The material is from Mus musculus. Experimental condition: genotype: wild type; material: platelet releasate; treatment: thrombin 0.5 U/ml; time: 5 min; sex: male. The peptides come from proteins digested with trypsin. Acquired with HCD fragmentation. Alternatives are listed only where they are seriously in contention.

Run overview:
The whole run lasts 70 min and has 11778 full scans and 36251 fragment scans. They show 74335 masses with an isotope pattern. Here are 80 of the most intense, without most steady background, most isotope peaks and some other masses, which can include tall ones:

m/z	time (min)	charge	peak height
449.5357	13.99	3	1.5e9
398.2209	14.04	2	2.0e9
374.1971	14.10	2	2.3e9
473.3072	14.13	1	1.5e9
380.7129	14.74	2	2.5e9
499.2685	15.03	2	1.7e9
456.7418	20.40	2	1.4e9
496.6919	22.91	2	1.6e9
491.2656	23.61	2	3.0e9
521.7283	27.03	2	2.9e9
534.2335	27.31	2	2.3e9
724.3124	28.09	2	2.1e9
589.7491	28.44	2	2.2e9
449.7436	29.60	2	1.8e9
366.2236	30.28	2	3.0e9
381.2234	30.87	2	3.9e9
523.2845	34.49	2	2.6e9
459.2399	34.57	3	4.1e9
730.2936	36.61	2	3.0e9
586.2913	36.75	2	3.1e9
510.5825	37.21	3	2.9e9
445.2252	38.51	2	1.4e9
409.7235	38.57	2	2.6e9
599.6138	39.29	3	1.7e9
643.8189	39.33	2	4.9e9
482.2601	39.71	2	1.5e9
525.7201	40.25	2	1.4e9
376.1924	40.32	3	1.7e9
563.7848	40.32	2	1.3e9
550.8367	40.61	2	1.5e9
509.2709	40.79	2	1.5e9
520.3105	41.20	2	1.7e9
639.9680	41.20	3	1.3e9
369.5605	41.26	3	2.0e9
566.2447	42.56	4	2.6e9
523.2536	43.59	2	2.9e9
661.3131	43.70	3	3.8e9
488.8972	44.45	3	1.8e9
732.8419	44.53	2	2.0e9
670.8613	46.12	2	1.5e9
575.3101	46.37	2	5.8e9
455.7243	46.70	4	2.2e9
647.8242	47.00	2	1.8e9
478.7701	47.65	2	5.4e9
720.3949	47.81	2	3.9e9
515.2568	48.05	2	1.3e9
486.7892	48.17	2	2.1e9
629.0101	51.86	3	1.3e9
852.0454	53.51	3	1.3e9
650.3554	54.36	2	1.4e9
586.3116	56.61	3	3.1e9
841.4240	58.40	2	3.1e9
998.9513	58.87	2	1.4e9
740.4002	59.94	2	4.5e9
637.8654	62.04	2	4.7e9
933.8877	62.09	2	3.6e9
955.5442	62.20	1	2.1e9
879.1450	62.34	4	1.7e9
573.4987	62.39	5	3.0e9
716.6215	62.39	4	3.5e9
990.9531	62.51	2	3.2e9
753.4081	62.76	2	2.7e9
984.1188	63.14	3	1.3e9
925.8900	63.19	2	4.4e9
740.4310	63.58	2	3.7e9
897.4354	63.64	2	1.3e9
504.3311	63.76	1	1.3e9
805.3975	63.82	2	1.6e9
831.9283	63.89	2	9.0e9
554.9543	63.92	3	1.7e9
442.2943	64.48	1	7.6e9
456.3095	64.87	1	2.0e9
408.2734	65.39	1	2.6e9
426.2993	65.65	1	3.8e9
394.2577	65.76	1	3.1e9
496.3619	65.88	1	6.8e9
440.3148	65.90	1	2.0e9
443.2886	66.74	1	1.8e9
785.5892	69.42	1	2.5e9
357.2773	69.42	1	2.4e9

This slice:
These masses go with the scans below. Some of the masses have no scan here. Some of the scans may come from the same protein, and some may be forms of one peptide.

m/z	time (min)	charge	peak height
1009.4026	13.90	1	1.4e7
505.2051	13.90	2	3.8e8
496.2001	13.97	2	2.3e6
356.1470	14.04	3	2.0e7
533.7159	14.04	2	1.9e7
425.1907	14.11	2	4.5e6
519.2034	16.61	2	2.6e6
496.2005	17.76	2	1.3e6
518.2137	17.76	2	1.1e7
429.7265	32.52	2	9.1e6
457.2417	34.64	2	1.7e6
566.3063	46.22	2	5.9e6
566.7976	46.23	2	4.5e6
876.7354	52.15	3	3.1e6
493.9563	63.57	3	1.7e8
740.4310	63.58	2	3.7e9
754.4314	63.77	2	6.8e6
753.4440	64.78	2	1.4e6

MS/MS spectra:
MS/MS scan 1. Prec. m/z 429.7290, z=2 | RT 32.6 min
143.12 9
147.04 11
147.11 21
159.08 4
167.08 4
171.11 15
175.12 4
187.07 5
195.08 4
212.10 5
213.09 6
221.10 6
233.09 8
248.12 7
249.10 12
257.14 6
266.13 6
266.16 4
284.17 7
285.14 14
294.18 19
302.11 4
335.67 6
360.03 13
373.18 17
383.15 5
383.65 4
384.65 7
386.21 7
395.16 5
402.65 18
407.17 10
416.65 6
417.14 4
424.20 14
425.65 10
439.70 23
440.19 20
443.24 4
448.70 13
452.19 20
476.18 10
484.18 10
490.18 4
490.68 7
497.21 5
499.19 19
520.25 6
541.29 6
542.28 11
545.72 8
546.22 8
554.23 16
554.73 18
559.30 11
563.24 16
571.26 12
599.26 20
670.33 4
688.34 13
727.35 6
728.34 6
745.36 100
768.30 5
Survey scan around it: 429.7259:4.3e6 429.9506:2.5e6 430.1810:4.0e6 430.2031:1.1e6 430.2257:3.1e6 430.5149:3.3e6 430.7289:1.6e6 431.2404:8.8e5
Candidate: LGEQHFK - 90%
From: Albumin (Alb, P07724)
Peak labels:
147.11 → y1+ +K
294.18 → y2+ +F
559.30 → y4+ +QH
688.34 → y5+ +E
745.36 → y6+ +G
373.18 → y6++
171.11 → b2+ +LG
541.29 → y4-H2O+
542.28 → y4-NH3+
670.33 → y5-H2O+
335.67 → y5-H2O++
727.35 → y6-H2O+
143.12 → a2+
452.19 → GEQH internal

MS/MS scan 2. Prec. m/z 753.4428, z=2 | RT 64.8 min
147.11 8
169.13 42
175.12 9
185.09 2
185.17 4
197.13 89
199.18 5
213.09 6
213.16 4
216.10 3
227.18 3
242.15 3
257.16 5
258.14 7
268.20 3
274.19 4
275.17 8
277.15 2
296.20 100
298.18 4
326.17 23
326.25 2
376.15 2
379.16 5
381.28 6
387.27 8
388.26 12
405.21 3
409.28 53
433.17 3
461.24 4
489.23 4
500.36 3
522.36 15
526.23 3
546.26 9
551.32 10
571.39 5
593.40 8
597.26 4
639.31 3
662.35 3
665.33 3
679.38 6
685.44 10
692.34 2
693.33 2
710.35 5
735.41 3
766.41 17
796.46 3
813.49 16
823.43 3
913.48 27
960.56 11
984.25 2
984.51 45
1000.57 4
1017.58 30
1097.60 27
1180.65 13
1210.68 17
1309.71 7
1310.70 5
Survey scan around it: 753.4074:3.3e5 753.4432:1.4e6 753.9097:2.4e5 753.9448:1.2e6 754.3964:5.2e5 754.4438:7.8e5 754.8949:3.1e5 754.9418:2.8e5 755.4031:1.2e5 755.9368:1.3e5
Candidate: (+26)-GLVLIAFSQYLQK - 90%
From: Albumin (Alb, P07724)
Peak labels:
147.11 → y1+ +K
275.17 → y2+ +Q
388.26 → y3+ +L
551.32 → y4+ +Y
679.38 → y5+ +Q
766.41 → y6+ +S
913.48 → y7+ +F
984.51 → y8+ +A
1097.60 → y9+ +I
1210.68 → y10+ +L
197.13 → b2+ +(+26)-GL
296.20 → b3+ +V
409.28 → b4+ +L
522.36 → b5+ +I
593.40 → b6+ +A
257.16 → y2-H2O+
258.14 → y2-NH3+
662.35 → y5-NH3+
169.13 → a2+
268.20 → a3+
381.28 → a4+
185.17 → LV-CO internal
199.18 → LI-CO internal
213.16 → LV internal
216.10 → SQ internal
227.18 → LI internal
242.15 → LQ internal
277.15 → YL internal
326.25 → LVL internal
379.16 → SQY internal
405.21 → QYL internal
526.23 → FSQY internal

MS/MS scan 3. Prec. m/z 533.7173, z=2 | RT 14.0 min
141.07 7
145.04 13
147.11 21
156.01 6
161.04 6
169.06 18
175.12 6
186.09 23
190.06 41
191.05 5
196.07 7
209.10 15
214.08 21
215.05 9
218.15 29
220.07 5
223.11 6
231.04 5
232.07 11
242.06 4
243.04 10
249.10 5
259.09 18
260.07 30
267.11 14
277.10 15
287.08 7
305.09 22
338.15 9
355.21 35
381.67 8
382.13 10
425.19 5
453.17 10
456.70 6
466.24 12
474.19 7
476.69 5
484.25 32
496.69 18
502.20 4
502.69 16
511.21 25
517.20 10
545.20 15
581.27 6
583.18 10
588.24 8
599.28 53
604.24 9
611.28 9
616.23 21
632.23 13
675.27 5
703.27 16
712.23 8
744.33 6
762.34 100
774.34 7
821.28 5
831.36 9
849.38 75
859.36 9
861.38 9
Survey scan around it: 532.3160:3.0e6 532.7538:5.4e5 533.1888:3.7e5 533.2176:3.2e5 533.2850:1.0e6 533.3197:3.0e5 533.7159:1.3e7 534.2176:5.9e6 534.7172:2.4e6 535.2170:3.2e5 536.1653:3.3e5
Candidate: (cam)-C(cam)SYDEHAK - 90%
From: Albumin (Alb, P07724)
Peak labels:
147.11 → y1+ +K
218.15 → y2+ +A
355.21 → y3+ +H
484.25 → y4+ +E
599.28 → y5+ +D
762.34 → y6+ +Y
381.67 → y6++
849.38 → y7+ +S
425.19 → y7++
305.09 → b2+ +(cam)-C(cam)S
583.18 → b4+ +YD
712.23 → b5+ +E
466.24 → y4-H2O+
744.33 → y6-H2O+
831.36 → y7-H2O+
287.08 → b2-H2O+
190.06 → a1+
277.10 → a2+
209.10 → HA internal
249.10 → EH-H2O internal
267.11 → EH internal
338.15 → EHA internal
453.17 → DEHA internal
545.20 → YDEH internal

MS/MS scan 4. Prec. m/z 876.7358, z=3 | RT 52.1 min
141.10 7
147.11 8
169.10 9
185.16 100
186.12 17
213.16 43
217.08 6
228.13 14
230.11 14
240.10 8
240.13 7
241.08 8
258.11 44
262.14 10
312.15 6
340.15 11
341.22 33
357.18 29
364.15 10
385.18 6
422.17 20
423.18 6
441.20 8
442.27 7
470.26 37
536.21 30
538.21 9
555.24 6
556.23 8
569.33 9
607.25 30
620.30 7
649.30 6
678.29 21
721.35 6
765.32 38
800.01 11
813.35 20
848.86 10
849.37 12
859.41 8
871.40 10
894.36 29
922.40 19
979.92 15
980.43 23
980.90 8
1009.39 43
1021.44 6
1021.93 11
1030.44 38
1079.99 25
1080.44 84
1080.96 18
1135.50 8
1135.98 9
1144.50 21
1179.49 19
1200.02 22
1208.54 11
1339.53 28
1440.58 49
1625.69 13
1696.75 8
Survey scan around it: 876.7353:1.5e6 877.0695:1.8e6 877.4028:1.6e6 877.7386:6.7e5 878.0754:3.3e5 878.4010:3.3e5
Candidate: LVQEVTDFAK(cam)TC(cam)VADESAANC(cam)DK - 90%
From: Albumin (Alb, P07724)
Peak labels:
147.11 → y1+ +K
262.14 → y2+ +D
422.17 → y3+ +C(cam)
536.21 → y4+ +N
607.25 → y5+ +A
678.29 → y6+ +A
765.32 → y7+ +S
894.36 → y8+ +E
1009.39 → y9+ +D
1080.44 → y10+ +A
1179.49 → y11+ +V
1339.53 → y12+ +C(cam)
1440.58 → y13+ +T
1625.69 → y14+ +K(cam)
813.35 → y14++
848.86 → y15++ +A
922.40 → y16++ +F
979.92 → y17++ +D
1030.44 → y18++ +T
1144.50 → y20++ +EV
1208.54 → y21++ +Q
213.16 → b2+ +LV
341.22 → b3+ +Q
470.26 → b4+ +E
569.33 → b5+ +V
1021.44 → y18-H2O++
1021.93 → y18-NH3++
1135.50 → y20-H2O++
1135.98 → y20-NH3++
1200.02 → y21-NH3++
859.41 → b15-NH3++
185.16 → a2+
442.27 → a4+
217.08 → TD internal
228.13 → VQ internal
230.11 → SAA internal
258.11 → QE internal
357.18 → VQE internal
364.15 → TDF internal
849.37 → y15++ isotope
980.43 → y17++ isotope

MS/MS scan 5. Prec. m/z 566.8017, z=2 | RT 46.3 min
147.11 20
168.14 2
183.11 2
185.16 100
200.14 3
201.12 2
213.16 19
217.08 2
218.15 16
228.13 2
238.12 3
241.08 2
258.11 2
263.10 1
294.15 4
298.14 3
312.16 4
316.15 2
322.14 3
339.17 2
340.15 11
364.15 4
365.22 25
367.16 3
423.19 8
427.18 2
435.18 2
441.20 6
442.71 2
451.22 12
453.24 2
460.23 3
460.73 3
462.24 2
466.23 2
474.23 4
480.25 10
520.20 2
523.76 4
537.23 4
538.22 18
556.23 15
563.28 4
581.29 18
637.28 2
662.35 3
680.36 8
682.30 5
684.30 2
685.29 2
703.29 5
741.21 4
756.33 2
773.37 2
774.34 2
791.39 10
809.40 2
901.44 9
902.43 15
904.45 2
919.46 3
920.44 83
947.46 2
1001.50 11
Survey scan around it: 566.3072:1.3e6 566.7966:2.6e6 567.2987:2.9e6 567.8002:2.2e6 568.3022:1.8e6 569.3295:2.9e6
Candidate: LVQ(-nh3)EVTDFAK - 90%
From: Albumin (Alb, P07724)
Peak labels:
147.11 → y1+ +K
218.15 → y2+ +A
365.22 → y3+ +F
480.25 → y4+ +D
581.29 → y5+ +T
680.36 → y6+ +V
809.40 → y7+ +E
920.44 → y8+ +Q(-nh3)
460.73 → y8++
213.16 → b2+ +LV
200.14 → y2-H2O+
201.12 → y2-NH3+
462.24 → y4-H2O+
563.28 → y5-H2O+
662.35 → y6-H2O+
791.39 → y7-H2O+
902.43 → y8-H2O+
1001.50 → y9-H2O+
185.16 → a2+
217.08 → TD internal
241.08 → Q(-nh3)E internal
263.10 → DF internal
298.14 → VTD-H2O internal
316.15 → VTD internal
322.14 → VQ(-nh3)E-H2O internal
340.15 → VQ(-nh3)E internal
364.15 → TDF internal
441.20 → Q(-nh3)EVT internal

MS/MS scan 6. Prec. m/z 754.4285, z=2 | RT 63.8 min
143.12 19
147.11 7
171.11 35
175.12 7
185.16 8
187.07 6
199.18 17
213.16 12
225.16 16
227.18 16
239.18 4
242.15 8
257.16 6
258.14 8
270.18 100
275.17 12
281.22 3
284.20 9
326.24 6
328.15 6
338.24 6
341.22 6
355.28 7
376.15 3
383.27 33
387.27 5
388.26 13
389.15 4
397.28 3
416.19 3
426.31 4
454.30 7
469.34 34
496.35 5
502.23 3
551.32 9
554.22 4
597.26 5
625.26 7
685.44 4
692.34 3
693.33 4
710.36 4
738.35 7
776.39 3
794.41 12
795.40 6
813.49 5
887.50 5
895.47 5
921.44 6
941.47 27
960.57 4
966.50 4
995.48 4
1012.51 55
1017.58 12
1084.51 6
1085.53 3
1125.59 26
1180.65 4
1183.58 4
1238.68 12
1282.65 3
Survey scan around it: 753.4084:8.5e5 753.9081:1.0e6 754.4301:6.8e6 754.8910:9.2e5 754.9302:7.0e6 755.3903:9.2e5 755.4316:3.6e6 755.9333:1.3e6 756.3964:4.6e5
Compared with scan 2, the neutral mass is about 1.97 Da heavier. The peaks in common include scan 2's y1+, y2+, y3+ and y4+.
Candidate: GLVLIAFS(fo)QYLQK - 90%
From: Albumin (Alb, P07724)
Peak labels:
147.11 → y1+ +K
275.17 → y2+ +Q
388.26 → y3+ +L
551.32 → y4+ +Y
794.41 → y6+ +S(fo)Q
941.47 → y7+ +F
1012.51 → y8+ +A
1125.59 → y9+ +I
1238.68 → y10+ +L
171.11 → b2+ +GL
270.18 → b3+ +V
383.27 → b4+ +L
496.35 → b5+ +I
257.16 → y2-H2O+
258.14 → y2-NH3+
776.39 → y6-H2O+
995.48 → y8-NH3+
143.12 → a2+
185.16 → LV-CO internal
199.18 → LI-CO internal
213.16 → LV internal
227.18 → LI internal
242.15 → LQ internal
326.24 → LVL internal
397.28 → VLIA internal

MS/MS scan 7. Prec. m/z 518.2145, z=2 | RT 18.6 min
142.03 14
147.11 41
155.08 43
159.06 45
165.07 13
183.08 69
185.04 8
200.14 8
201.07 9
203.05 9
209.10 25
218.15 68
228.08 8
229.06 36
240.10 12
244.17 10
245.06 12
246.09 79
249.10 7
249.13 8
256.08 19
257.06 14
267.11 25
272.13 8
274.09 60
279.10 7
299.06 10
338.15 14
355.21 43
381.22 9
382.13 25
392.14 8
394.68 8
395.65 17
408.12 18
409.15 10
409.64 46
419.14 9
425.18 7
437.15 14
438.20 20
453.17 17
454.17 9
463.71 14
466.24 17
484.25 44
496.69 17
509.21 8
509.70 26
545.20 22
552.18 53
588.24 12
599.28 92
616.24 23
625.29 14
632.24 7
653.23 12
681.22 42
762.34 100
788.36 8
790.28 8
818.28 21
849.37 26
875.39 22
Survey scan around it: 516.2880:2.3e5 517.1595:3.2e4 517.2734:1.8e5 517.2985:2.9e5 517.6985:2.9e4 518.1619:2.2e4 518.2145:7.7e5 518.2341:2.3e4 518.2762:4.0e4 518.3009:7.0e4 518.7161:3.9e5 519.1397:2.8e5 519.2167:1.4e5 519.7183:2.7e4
Relative to scan 3, this peptide measures about 31.01 Da lighter. Recurring here: scan 3's y1+, y2+, y3+, y4+, y5+, y6+ and y7+. Moved by the same mass: that scan's b2+ to 274.09, b4+ to 552.18, b5+ to 681.22.
Candidate: (+26)-C(cam)SYDEHAK - 90%
From: Albumin (Alb, P07724)
Peak labels:
147.11 → y1+ +K
218.15 → y2+ +A
355.21 → y3+ +H
484.25 → y4+ +E
599.28 → y5+ +D
762.34 → y6+ +Y
849.37 → y7+ +S
274.09 → b2+ +(+26)-C(cam)S
437.15 → b3+ +Y
552.18 → b4+ +D
681.22 → b5+ +E
818.28 → b6+ +H
409.64 → b6++
200.14 → y2-H2O+
466.24 → y4-H2O+
256.08 → b2-H2O+
419.14 → b3-H2O+
159.06 → a1+
246.09 → a2+
409.15 → a3+
653.23 → a5+
790.28 → a6+
509.21 → parent-H2O++
509.70 → parent-NH3++
209.10 → HA internal
249.10 → EH-H2O internal
267.11 → EH internal
279.10 → YD internal
338.15 → EHA internal
382.13 → DEH internal
453.17 → DEHA internal
545.20 → YDEH internal

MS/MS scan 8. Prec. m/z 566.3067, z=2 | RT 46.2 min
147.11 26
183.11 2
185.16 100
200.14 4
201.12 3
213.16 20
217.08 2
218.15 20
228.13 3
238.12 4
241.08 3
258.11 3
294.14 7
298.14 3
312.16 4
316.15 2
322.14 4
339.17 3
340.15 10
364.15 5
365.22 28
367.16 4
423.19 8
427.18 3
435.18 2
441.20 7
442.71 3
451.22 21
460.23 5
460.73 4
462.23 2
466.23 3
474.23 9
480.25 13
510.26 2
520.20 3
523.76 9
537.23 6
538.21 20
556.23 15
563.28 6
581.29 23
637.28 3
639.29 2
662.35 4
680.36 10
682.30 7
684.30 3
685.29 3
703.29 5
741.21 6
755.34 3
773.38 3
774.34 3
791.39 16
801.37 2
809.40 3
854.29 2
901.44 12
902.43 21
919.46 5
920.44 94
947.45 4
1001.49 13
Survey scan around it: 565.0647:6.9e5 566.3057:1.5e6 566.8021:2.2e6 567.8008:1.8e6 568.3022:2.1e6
Against scan 5, the neutral mass is about 0.99 Da lighter. The peaks in common include scan 5's b2+, y1+, y2+, y3+, y4+, y5+ and y6+. Shifted by that mass, divided by the ion's charge: scan 5's y8+ to 919.46, y8++ to 460.23.
Candidate: LVQE(-h2o)VTDFAK - 90%
From: Albumin (Alb, P07724)
Peak labels:
147.11 → y1+ +K
218.15 → y2+ +A
365.22 → y3+ +F
480.25 → y4+ +D
581.29 → y5+ +T
680.36 → y6+ +V
791.39 → y7+ +E(-h2o)
919.46 → y8+ +Q
460.23 → y8++
213.16 → b2+ +LV
200.14 → y2-H2O+
201.12 → y2-NH3+
462.23 → y4-H2O+
563.28 → y5-H2O+
662.35 → y6-H2O+
773.38 → y7-H2O+
901.44 → y8-H2O+
902.43 → y8-NH3+
451.22 → y8-H2O++
1001.49 → y9-NH3+
185.16 → a2+
217.08 → TD internal
228.13 → VQ internal
294.14 → E(-h2o)VT-H2O internal
298.14 → VTD-H2O internal
312.16 → E(-h2o)VT internal
316.15 → VTD internal
339.17 → VQE(-h2o) internal
364.15 → TDF internal
427.18 → E(-h2o)VTD internal

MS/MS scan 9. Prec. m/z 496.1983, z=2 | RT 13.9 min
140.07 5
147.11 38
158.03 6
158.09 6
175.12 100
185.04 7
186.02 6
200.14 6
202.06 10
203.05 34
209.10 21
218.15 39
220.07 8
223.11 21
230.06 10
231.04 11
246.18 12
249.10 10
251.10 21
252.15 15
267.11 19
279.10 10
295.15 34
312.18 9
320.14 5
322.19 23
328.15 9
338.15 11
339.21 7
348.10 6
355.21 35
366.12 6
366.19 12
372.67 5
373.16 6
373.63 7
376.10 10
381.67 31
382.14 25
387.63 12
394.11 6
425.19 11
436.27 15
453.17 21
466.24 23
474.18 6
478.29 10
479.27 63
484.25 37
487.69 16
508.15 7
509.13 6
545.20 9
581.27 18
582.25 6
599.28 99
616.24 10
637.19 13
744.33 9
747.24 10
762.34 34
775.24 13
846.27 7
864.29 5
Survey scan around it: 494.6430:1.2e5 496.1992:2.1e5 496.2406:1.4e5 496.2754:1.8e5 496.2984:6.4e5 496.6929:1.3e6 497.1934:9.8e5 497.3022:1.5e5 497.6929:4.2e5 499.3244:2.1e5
Compared with scan 3, the neutral mass is about 75.04 Da lighter. Recurring here: that scan's y1+, y2+, y3+, y4+, y5+, y6+ and y6++. Moved by the same mass: that scan's b2+ to 230.06, b4+ to 508.15, b5+ to 637.19.
Candidate: C(cam)S(-h2o)YDEHAK - 85%
From: Albumin (Alb, P07724)
Peak labels:
147.11 → y1+ +K
218.15 → y2+ +A
355.21 → y3+ +H
484.25 → y4+ +E
599.28 → y5+ +D
762.34 → y6+ +Y
381.67 → y6++
230.06 → b2+ +C(cam)S(-h2o)
508.15 → b4+ +YD
637.19 → b5+ +E
387.63 → b6++ +H
200.14 → y2-H2O+
466.24 → y4-H2O+
581.27 → y5-H2O+
582.25 → y5-NH3+
744.33 → y6-H2O+
372.67 → y6-H2O++
373.16 → y6-NH3++
202.06 → a2+
487.69 → parent-NH3++
320.14 → EHA-H2O internal
338.15 → EHA internal
382.14 → DEH internal
453.17 → DEHA internal
545.20 → YDEH internal

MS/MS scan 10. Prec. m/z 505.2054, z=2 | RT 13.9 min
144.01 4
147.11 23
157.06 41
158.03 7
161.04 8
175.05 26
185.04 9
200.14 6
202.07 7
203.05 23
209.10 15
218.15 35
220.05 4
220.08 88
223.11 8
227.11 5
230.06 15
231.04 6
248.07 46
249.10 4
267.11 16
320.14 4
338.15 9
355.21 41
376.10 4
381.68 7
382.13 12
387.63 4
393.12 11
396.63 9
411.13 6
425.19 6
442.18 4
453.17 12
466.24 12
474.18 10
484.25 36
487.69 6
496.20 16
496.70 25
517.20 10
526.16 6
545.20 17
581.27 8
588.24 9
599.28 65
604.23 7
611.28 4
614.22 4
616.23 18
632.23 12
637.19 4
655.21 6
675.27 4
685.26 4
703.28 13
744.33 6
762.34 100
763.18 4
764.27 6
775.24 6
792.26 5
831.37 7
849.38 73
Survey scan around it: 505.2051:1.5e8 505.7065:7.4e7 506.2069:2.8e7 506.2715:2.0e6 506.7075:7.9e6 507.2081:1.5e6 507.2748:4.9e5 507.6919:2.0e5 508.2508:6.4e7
Against scan 3, this peptide measures about 57.02 Da lighter. Shared peaks include that scan's y2+, y3+, y4+, y5+, y6+, y6++, y7+ and y7++. Shifted by that mass: that scan's b2+ to 248.07, b4+ to 526.16, b5+ to 655.21.
Candidate: C(cam)SYDEHAK - 99%
From: Albumin (Alb, P07724)
Peak labels:
147.11 → y1+ +K
218.15 → y2+ +A
355.21 → y3+ +H
484.25 → y4+ +E
599.28 → y5+ +D
762.34 → y6+ +Y
381.68 → y6++
849.38 → y7+ +S
425.19 → y7++
248.07 → b2+ +C(cam)S
411.13 → b3+ +Y
526.16 → b4+ +D
655.21 → b5+ +E
792.26 → b6+ +H
396.63 → b6++
200.14 → y2-H2O+
466.24 → y4-H2O+
581.27 → y5-H2O+
744.33 → y6-H2O+
831.37 → y7-H2O+
230.06 → b2-H2O+
393.12 → b3-H2O+
637.19 → b5-H2O+
387.63 → b6-H2O++
220.08 → a2+
764.27 → a6+
496.20 → parent-H2O++
496.70 → parent-NH3++
209.10 → HA internal
249.10 → EH-H2O internal
267.11 → EH internal
320.14 → EHA-H2O internal
338.15 → EHA internal
453.17 → DEHA internal
545.20 → YDEH internal

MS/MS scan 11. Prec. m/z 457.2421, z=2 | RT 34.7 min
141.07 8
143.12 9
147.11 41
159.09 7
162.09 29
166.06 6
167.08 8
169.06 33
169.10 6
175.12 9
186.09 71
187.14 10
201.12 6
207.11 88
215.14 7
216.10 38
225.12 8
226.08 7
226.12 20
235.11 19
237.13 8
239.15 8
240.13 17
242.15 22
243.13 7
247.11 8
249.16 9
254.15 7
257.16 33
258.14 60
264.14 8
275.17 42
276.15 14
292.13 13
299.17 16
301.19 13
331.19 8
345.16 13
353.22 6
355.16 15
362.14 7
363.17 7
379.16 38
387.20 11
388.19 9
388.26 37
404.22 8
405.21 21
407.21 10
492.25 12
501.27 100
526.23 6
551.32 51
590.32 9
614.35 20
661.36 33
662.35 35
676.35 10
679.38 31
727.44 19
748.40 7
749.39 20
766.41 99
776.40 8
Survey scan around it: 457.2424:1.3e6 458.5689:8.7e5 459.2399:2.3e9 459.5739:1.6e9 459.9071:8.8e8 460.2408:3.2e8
Against scan 2, this peptide measures about 592.40 Da lighter. The peaks in common include scan 2's y1+, y2+, y3+, y4+, y5+ and y6+.
Candidate: FSQYLQK - 99%
From: Albumin (Alb, P07724)
Peak labels:
147.11 → y1+ +K
275.17 → y2+ +Q
388.26 → y3+ +L
551.32 → y4+ +Y
679.38 → y5+ +Q
766.41 → y6+ +S
235.11 → b2+ +FS
363.17 → b3+ +Q
526.23 → b4+ +Y
257.16 → y2-H2O+
258.14 → y2-NH3+
662.35 → y5-NH3+
748.40 → y6-H2O+
749.39 → y6-NH3+
345.16 → b3-H2O+
207.11 → a2+
216.10 → SQ internal
242.15 → LQ internal
264.14 → QY-CO internal
292.13 → QY internal
379.16 → SQY internal
405.21 → QYL internal
492.25 → SQYL internal

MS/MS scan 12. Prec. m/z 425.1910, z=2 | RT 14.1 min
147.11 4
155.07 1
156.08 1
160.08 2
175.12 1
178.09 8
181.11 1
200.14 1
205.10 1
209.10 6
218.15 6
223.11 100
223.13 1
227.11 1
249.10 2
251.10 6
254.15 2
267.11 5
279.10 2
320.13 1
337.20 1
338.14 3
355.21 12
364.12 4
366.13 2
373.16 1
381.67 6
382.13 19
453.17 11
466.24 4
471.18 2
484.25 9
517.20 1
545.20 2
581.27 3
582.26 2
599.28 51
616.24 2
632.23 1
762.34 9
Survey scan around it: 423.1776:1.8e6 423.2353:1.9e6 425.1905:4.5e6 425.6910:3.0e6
Against scan 10, this peptide measures about 160.03 Da lighter. Recurring here: that scan's y1+, y2+, y3+, y4+, y5+, y6+ and y6++. Moved by the same mass: scan 10's b3+ to 251.10 (b2+ here), b6+ to 632.23 (b5+ here).
Candidate: SYDEHAK - 99%
From: Albumin (Alb, P07724)
Peak labels:
147.11 → y1+ +K
218.15 → y2+ +A
355.21 → y3+ +H
484.25 → y4+ +E
599.28 → y5+ +D
762.34 → y6+ +Y
381.67 → y6++
251.10 → b2+ +SY
632.23 → b5+ +DEH
200.14 → y2-H2O+
337.20 → y3-H2O+
466.24 → y4-H2O+
581.27 → y5-H2O+
582.26 → y5-NH3+
373.16 → y6-NH3++
223.11 → a2+
181.11 → HA-CO internal
209.10 → HA internal
249.10 → EH-H2O internal
267.11 → EH internal
279.10 → YD internal
320.13 → EHA-H2O internal
338.14 → EHA internal
364.12 → DEH-H2O internal
382.13 → DEH internal
453.17 → DEHA internal
545.20 → YDEH internal

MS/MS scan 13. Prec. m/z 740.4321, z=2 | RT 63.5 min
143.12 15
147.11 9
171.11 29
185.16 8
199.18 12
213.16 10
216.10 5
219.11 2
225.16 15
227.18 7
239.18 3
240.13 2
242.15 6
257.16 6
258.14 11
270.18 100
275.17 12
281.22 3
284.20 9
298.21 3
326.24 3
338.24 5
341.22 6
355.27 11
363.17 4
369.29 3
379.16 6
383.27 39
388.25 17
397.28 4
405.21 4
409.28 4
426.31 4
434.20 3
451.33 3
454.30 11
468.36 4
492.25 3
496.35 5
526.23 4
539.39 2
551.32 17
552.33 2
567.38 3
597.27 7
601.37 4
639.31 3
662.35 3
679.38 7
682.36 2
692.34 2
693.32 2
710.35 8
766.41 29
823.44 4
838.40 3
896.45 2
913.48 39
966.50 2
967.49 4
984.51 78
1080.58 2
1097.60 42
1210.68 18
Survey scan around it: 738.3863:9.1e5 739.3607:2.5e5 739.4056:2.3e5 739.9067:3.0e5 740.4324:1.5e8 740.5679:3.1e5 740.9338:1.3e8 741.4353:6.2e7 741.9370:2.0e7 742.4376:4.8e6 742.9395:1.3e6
Against scan 2, the neutral mass is about 26.02 Da lighter. Recurring here: scan 2's y3+, y4+, y5+, y6+, y7+, y8+, y9+ and y10+. Moved by the same mass: that scan's b2+ to 171.11, b3+ to 270.18, b4+ to 383.27, b5+ to 496.35, b6+ to 567.38.
Candidate: GLVLIAFSQYLQK - 99%
From: Albumin (Alb, P07724)
Peak labels:
147.11 → y1+ +K
275.17 → y2+ +Q
388.25 → y3+ +L
551.32 → y4+ +Y
679.38 → y5+ +Q
766.41 → y6+ +S
913.48 → y7+ +F
984.51 → y8+ +A
1097.60 → y9+ +I
1210.68 → y10+ +L
171.11 → b2+ +GL
270.18 → b3+ +V
383.27 → b4+ +L
496.35 → b5+ +I
567.38 → b6+ +A
257.16 → y2-H2O+
258.14 → y2-NH3+
662.35 → y5-NH3+
896.45 → y7-NH3+
966.50 → y8-H2O+
967.49 → y8-NH3+
1080.58 → y9-NH3+
143.12 → a2+
539.39 → a6+
185.16 → LV-CO internal
199.18 → LI-CO internal
213.16 → LV internal
216.10 → SQ internal
219.11 → AF internal
227.18 → LI internal
242.15 → LQ internal
298.21 → LIA internal
326.24 → LVL internal
363.17 → FSQ internal
379.16 → SQY internal
397.28 → VLIA internal
405.21 → QYL internal
434.20 → AFSQ internal
492.25 → SQYL internal
526.23 → FSQY internal

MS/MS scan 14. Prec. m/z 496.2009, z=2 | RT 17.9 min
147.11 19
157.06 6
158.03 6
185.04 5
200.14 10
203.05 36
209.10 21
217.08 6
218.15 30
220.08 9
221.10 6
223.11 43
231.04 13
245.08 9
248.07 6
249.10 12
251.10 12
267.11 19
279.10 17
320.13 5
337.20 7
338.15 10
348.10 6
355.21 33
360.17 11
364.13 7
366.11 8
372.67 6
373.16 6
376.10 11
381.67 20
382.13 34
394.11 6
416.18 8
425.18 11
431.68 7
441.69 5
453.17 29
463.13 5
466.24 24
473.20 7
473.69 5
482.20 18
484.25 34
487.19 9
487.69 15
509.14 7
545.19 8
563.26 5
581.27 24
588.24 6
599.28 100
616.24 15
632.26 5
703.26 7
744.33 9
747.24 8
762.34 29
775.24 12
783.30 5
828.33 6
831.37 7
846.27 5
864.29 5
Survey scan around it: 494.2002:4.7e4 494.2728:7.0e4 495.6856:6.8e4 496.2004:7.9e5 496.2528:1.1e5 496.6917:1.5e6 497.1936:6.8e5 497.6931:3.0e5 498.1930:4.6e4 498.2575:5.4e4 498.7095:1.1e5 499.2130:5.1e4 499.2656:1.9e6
Same precursor as scan 9, but 4 min later. A modification may sit on another residue here, which would move the fragments between the two sites. Shared peaks include scan 9's y1+, y2+, y3+ and y4+.
Candidate: C(cam)SYD(-h2o)EHAK - 65%; C(cam)S(-h2o)YDEHAK - 20%; C(cam)SYDE(-h2o)HAK - 5%
From: Albumin (Alb, P07724)
Peak labels, taking the likeliest candidate:
147.11 → y1+ +K
218.15 → y2+ +A
355.21 → y3+ +H
484.25 → y4+ +E
581.27 → y5+ +D(-h2o)
744.33 → y6+ +Y
372.67 → y6++
831.37 → y7+ +S
416.18 → y7++
248.07 → b2+ +C(cam)S
200.14 → y2-H2O+
337.20 → y3-H2O+
466.24 → y4-H2O+
563.26 → y5-H2O+
220.08 → a2+
487.19 → parent-H2O++
487.69 → parent-NH3++
320.13 → EHA-H2O internal
338.15 → EHA internal
364.13 → D(-h2o)EH internal

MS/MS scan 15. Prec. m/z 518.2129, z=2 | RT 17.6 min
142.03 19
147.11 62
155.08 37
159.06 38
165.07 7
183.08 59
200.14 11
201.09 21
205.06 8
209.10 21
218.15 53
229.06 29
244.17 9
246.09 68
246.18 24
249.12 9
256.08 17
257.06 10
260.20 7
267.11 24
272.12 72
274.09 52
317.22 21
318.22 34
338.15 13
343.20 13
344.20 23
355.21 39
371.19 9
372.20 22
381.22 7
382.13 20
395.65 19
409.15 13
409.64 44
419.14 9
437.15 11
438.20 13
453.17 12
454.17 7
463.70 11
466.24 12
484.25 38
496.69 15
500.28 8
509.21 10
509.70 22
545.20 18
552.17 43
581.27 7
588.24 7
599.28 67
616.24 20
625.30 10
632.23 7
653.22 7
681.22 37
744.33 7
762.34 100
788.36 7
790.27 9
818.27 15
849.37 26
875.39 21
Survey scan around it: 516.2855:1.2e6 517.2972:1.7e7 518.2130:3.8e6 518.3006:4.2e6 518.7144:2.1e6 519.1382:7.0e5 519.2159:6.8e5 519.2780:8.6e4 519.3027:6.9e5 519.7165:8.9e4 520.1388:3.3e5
Same precursor as scan 7. Recurring here: that scan's b6++, y1+, y2+, y3+, y4+, y5+, y6+ and y7+.
Candidate: (+26)-C(cam)SYDEHAK - 90%
From: Albumin (Alb, P07724)
Peak labels:
147.11 → y1+ +K
218.15 → y2+ +A
355.21 → y3+ +H
484.25 → y4+ +E
599.28 → y5+ +D
762.34 → y6+ +Y
849.37 → y7+ +S
274.09 → b2+ +(+26)-C(cam)S
437.15 → b3+ +Y
552.17 → b4+ +D
681.22 → b5+ +E
818.27 → b6+ +H
409.64 → b6++
200.14 → y2-H2O+
466.24 → y4-H2O+
581.27 → y5-H2O+
744.33 → y6-H2O+
256.08 → b2-H2O+
419.14 → b3-H2O+
159.06 → a1+
246.09 → a2+
409.15 → a3+
653.22 → a5+
509.21 → parent-H2O++
509.70 → parent-NH3++
209.10 → HA internal
267.11 → EH internal
338.15 → EHA internal
382.13 → DEH internal
453.17 → DEHA internal
545.20 → YDEH internal

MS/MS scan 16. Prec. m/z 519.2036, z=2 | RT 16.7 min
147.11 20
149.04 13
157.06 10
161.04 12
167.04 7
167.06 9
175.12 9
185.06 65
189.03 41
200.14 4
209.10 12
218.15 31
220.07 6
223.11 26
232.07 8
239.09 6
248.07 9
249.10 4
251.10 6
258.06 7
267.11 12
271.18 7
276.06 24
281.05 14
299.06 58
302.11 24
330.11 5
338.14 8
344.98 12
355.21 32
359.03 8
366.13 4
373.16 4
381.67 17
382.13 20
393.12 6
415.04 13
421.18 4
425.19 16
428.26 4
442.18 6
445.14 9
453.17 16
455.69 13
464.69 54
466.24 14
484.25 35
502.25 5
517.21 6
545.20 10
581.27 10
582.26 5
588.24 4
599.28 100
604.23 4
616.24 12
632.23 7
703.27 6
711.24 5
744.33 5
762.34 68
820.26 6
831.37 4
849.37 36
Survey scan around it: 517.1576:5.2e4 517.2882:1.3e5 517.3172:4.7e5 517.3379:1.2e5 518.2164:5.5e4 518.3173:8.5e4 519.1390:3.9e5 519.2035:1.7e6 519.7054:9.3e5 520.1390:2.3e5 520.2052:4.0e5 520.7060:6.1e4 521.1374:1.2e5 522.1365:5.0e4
Compared with scan 10, the neutral mass is about 28.00 Da heavier. Shared peaks include scan 10's y2+, y3+, y4+, y5+, y6+, y6++, y7+ and y7++. Moved by the same mass: that scan's b2+ to 276.06, b6+ to 820.26.
Candidate: (fo)-C(cam)SYDEHAK - 90%
From: Albumin (Alb, P07724)
Peak labels:
147.11 → y1+ +K
218.15 → y2+ +A
355.21 → y3+ +H
484.25 → y4+ +E
599.28 → y5+ +D
762.34 → y6+ +Y
381.67 → y6++
849.37 → y7+ +S
425.19 → y7++
189.03 → b1+ +(fo)-C(cam)
276.06 → b2+ +S
820.26 → b6+
200.14 → y2-H2O+
466.24 → y4-H2O+
581.27 → y5-H2O+
744.33 → y6-H2O+
373.16 → y6-NH3++
831.37 → y7-H2O+
258.06 → b2-H2O+
161.04 → a1+
248.07 → a2+
209.10 → HA internal
223.11 → SY-CO internal
249.10 → EH-H2O internal
251.10 → SY internal
267.11 → EH internal
338.14 → EHA internal
453.17 → DEHA internal
545.20 → YDEH internal

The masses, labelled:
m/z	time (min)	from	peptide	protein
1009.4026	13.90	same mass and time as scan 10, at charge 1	C(cam)SYDEHAK	Alb
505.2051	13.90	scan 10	C(cam)SYDEHAK	Alb
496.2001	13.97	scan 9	C(cam)S(-h2o)YDEHAK	Alb
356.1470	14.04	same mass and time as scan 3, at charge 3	(cam)-C(cam)SYDEHAK	Alb
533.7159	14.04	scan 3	(cam)-C(cam)SYDEHAK	Alb
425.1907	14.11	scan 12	SYDEHAK	Alb
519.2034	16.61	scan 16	(fo)-C(cam)SYDEHAK	Alb
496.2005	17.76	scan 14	C(cam)SYD(-h2o)EHAK (site uncertain)	Alb
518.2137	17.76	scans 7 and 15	(+26)-C(cam)SYDEHAK	Alb
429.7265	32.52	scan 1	LGEQHFK	Alb
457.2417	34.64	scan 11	FSQYLQK	Alb
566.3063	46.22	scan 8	LVQE(-h2o)VTDFAK	Alb
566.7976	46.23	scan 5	LVQ(-nh3)EVTDFAK	Alb
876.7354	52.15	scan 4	LVQEVTDFAK(cam)TC(cam)VADESAANC(cam)DK	Alb
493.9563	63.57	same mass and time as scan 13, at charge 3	GLVLIAFSQYLQK	Alb
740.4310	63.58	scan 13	GLVLIAFSQYLQK	Alb
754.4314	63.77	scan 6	GLVLIAFS(fo)QYLQK	Alb
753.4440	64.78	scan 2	(+26)-GLVLIAFSQYLQK	Alb

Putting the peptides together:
- Scans 1, 2, 3, 4, 5, 6, 7, 8, 9, 10, 11, 12, 13, 14, 15 and 16: 7 peptides of Albumin (Alb, P07724). These scans cover residues 38-88 of its 608 residues.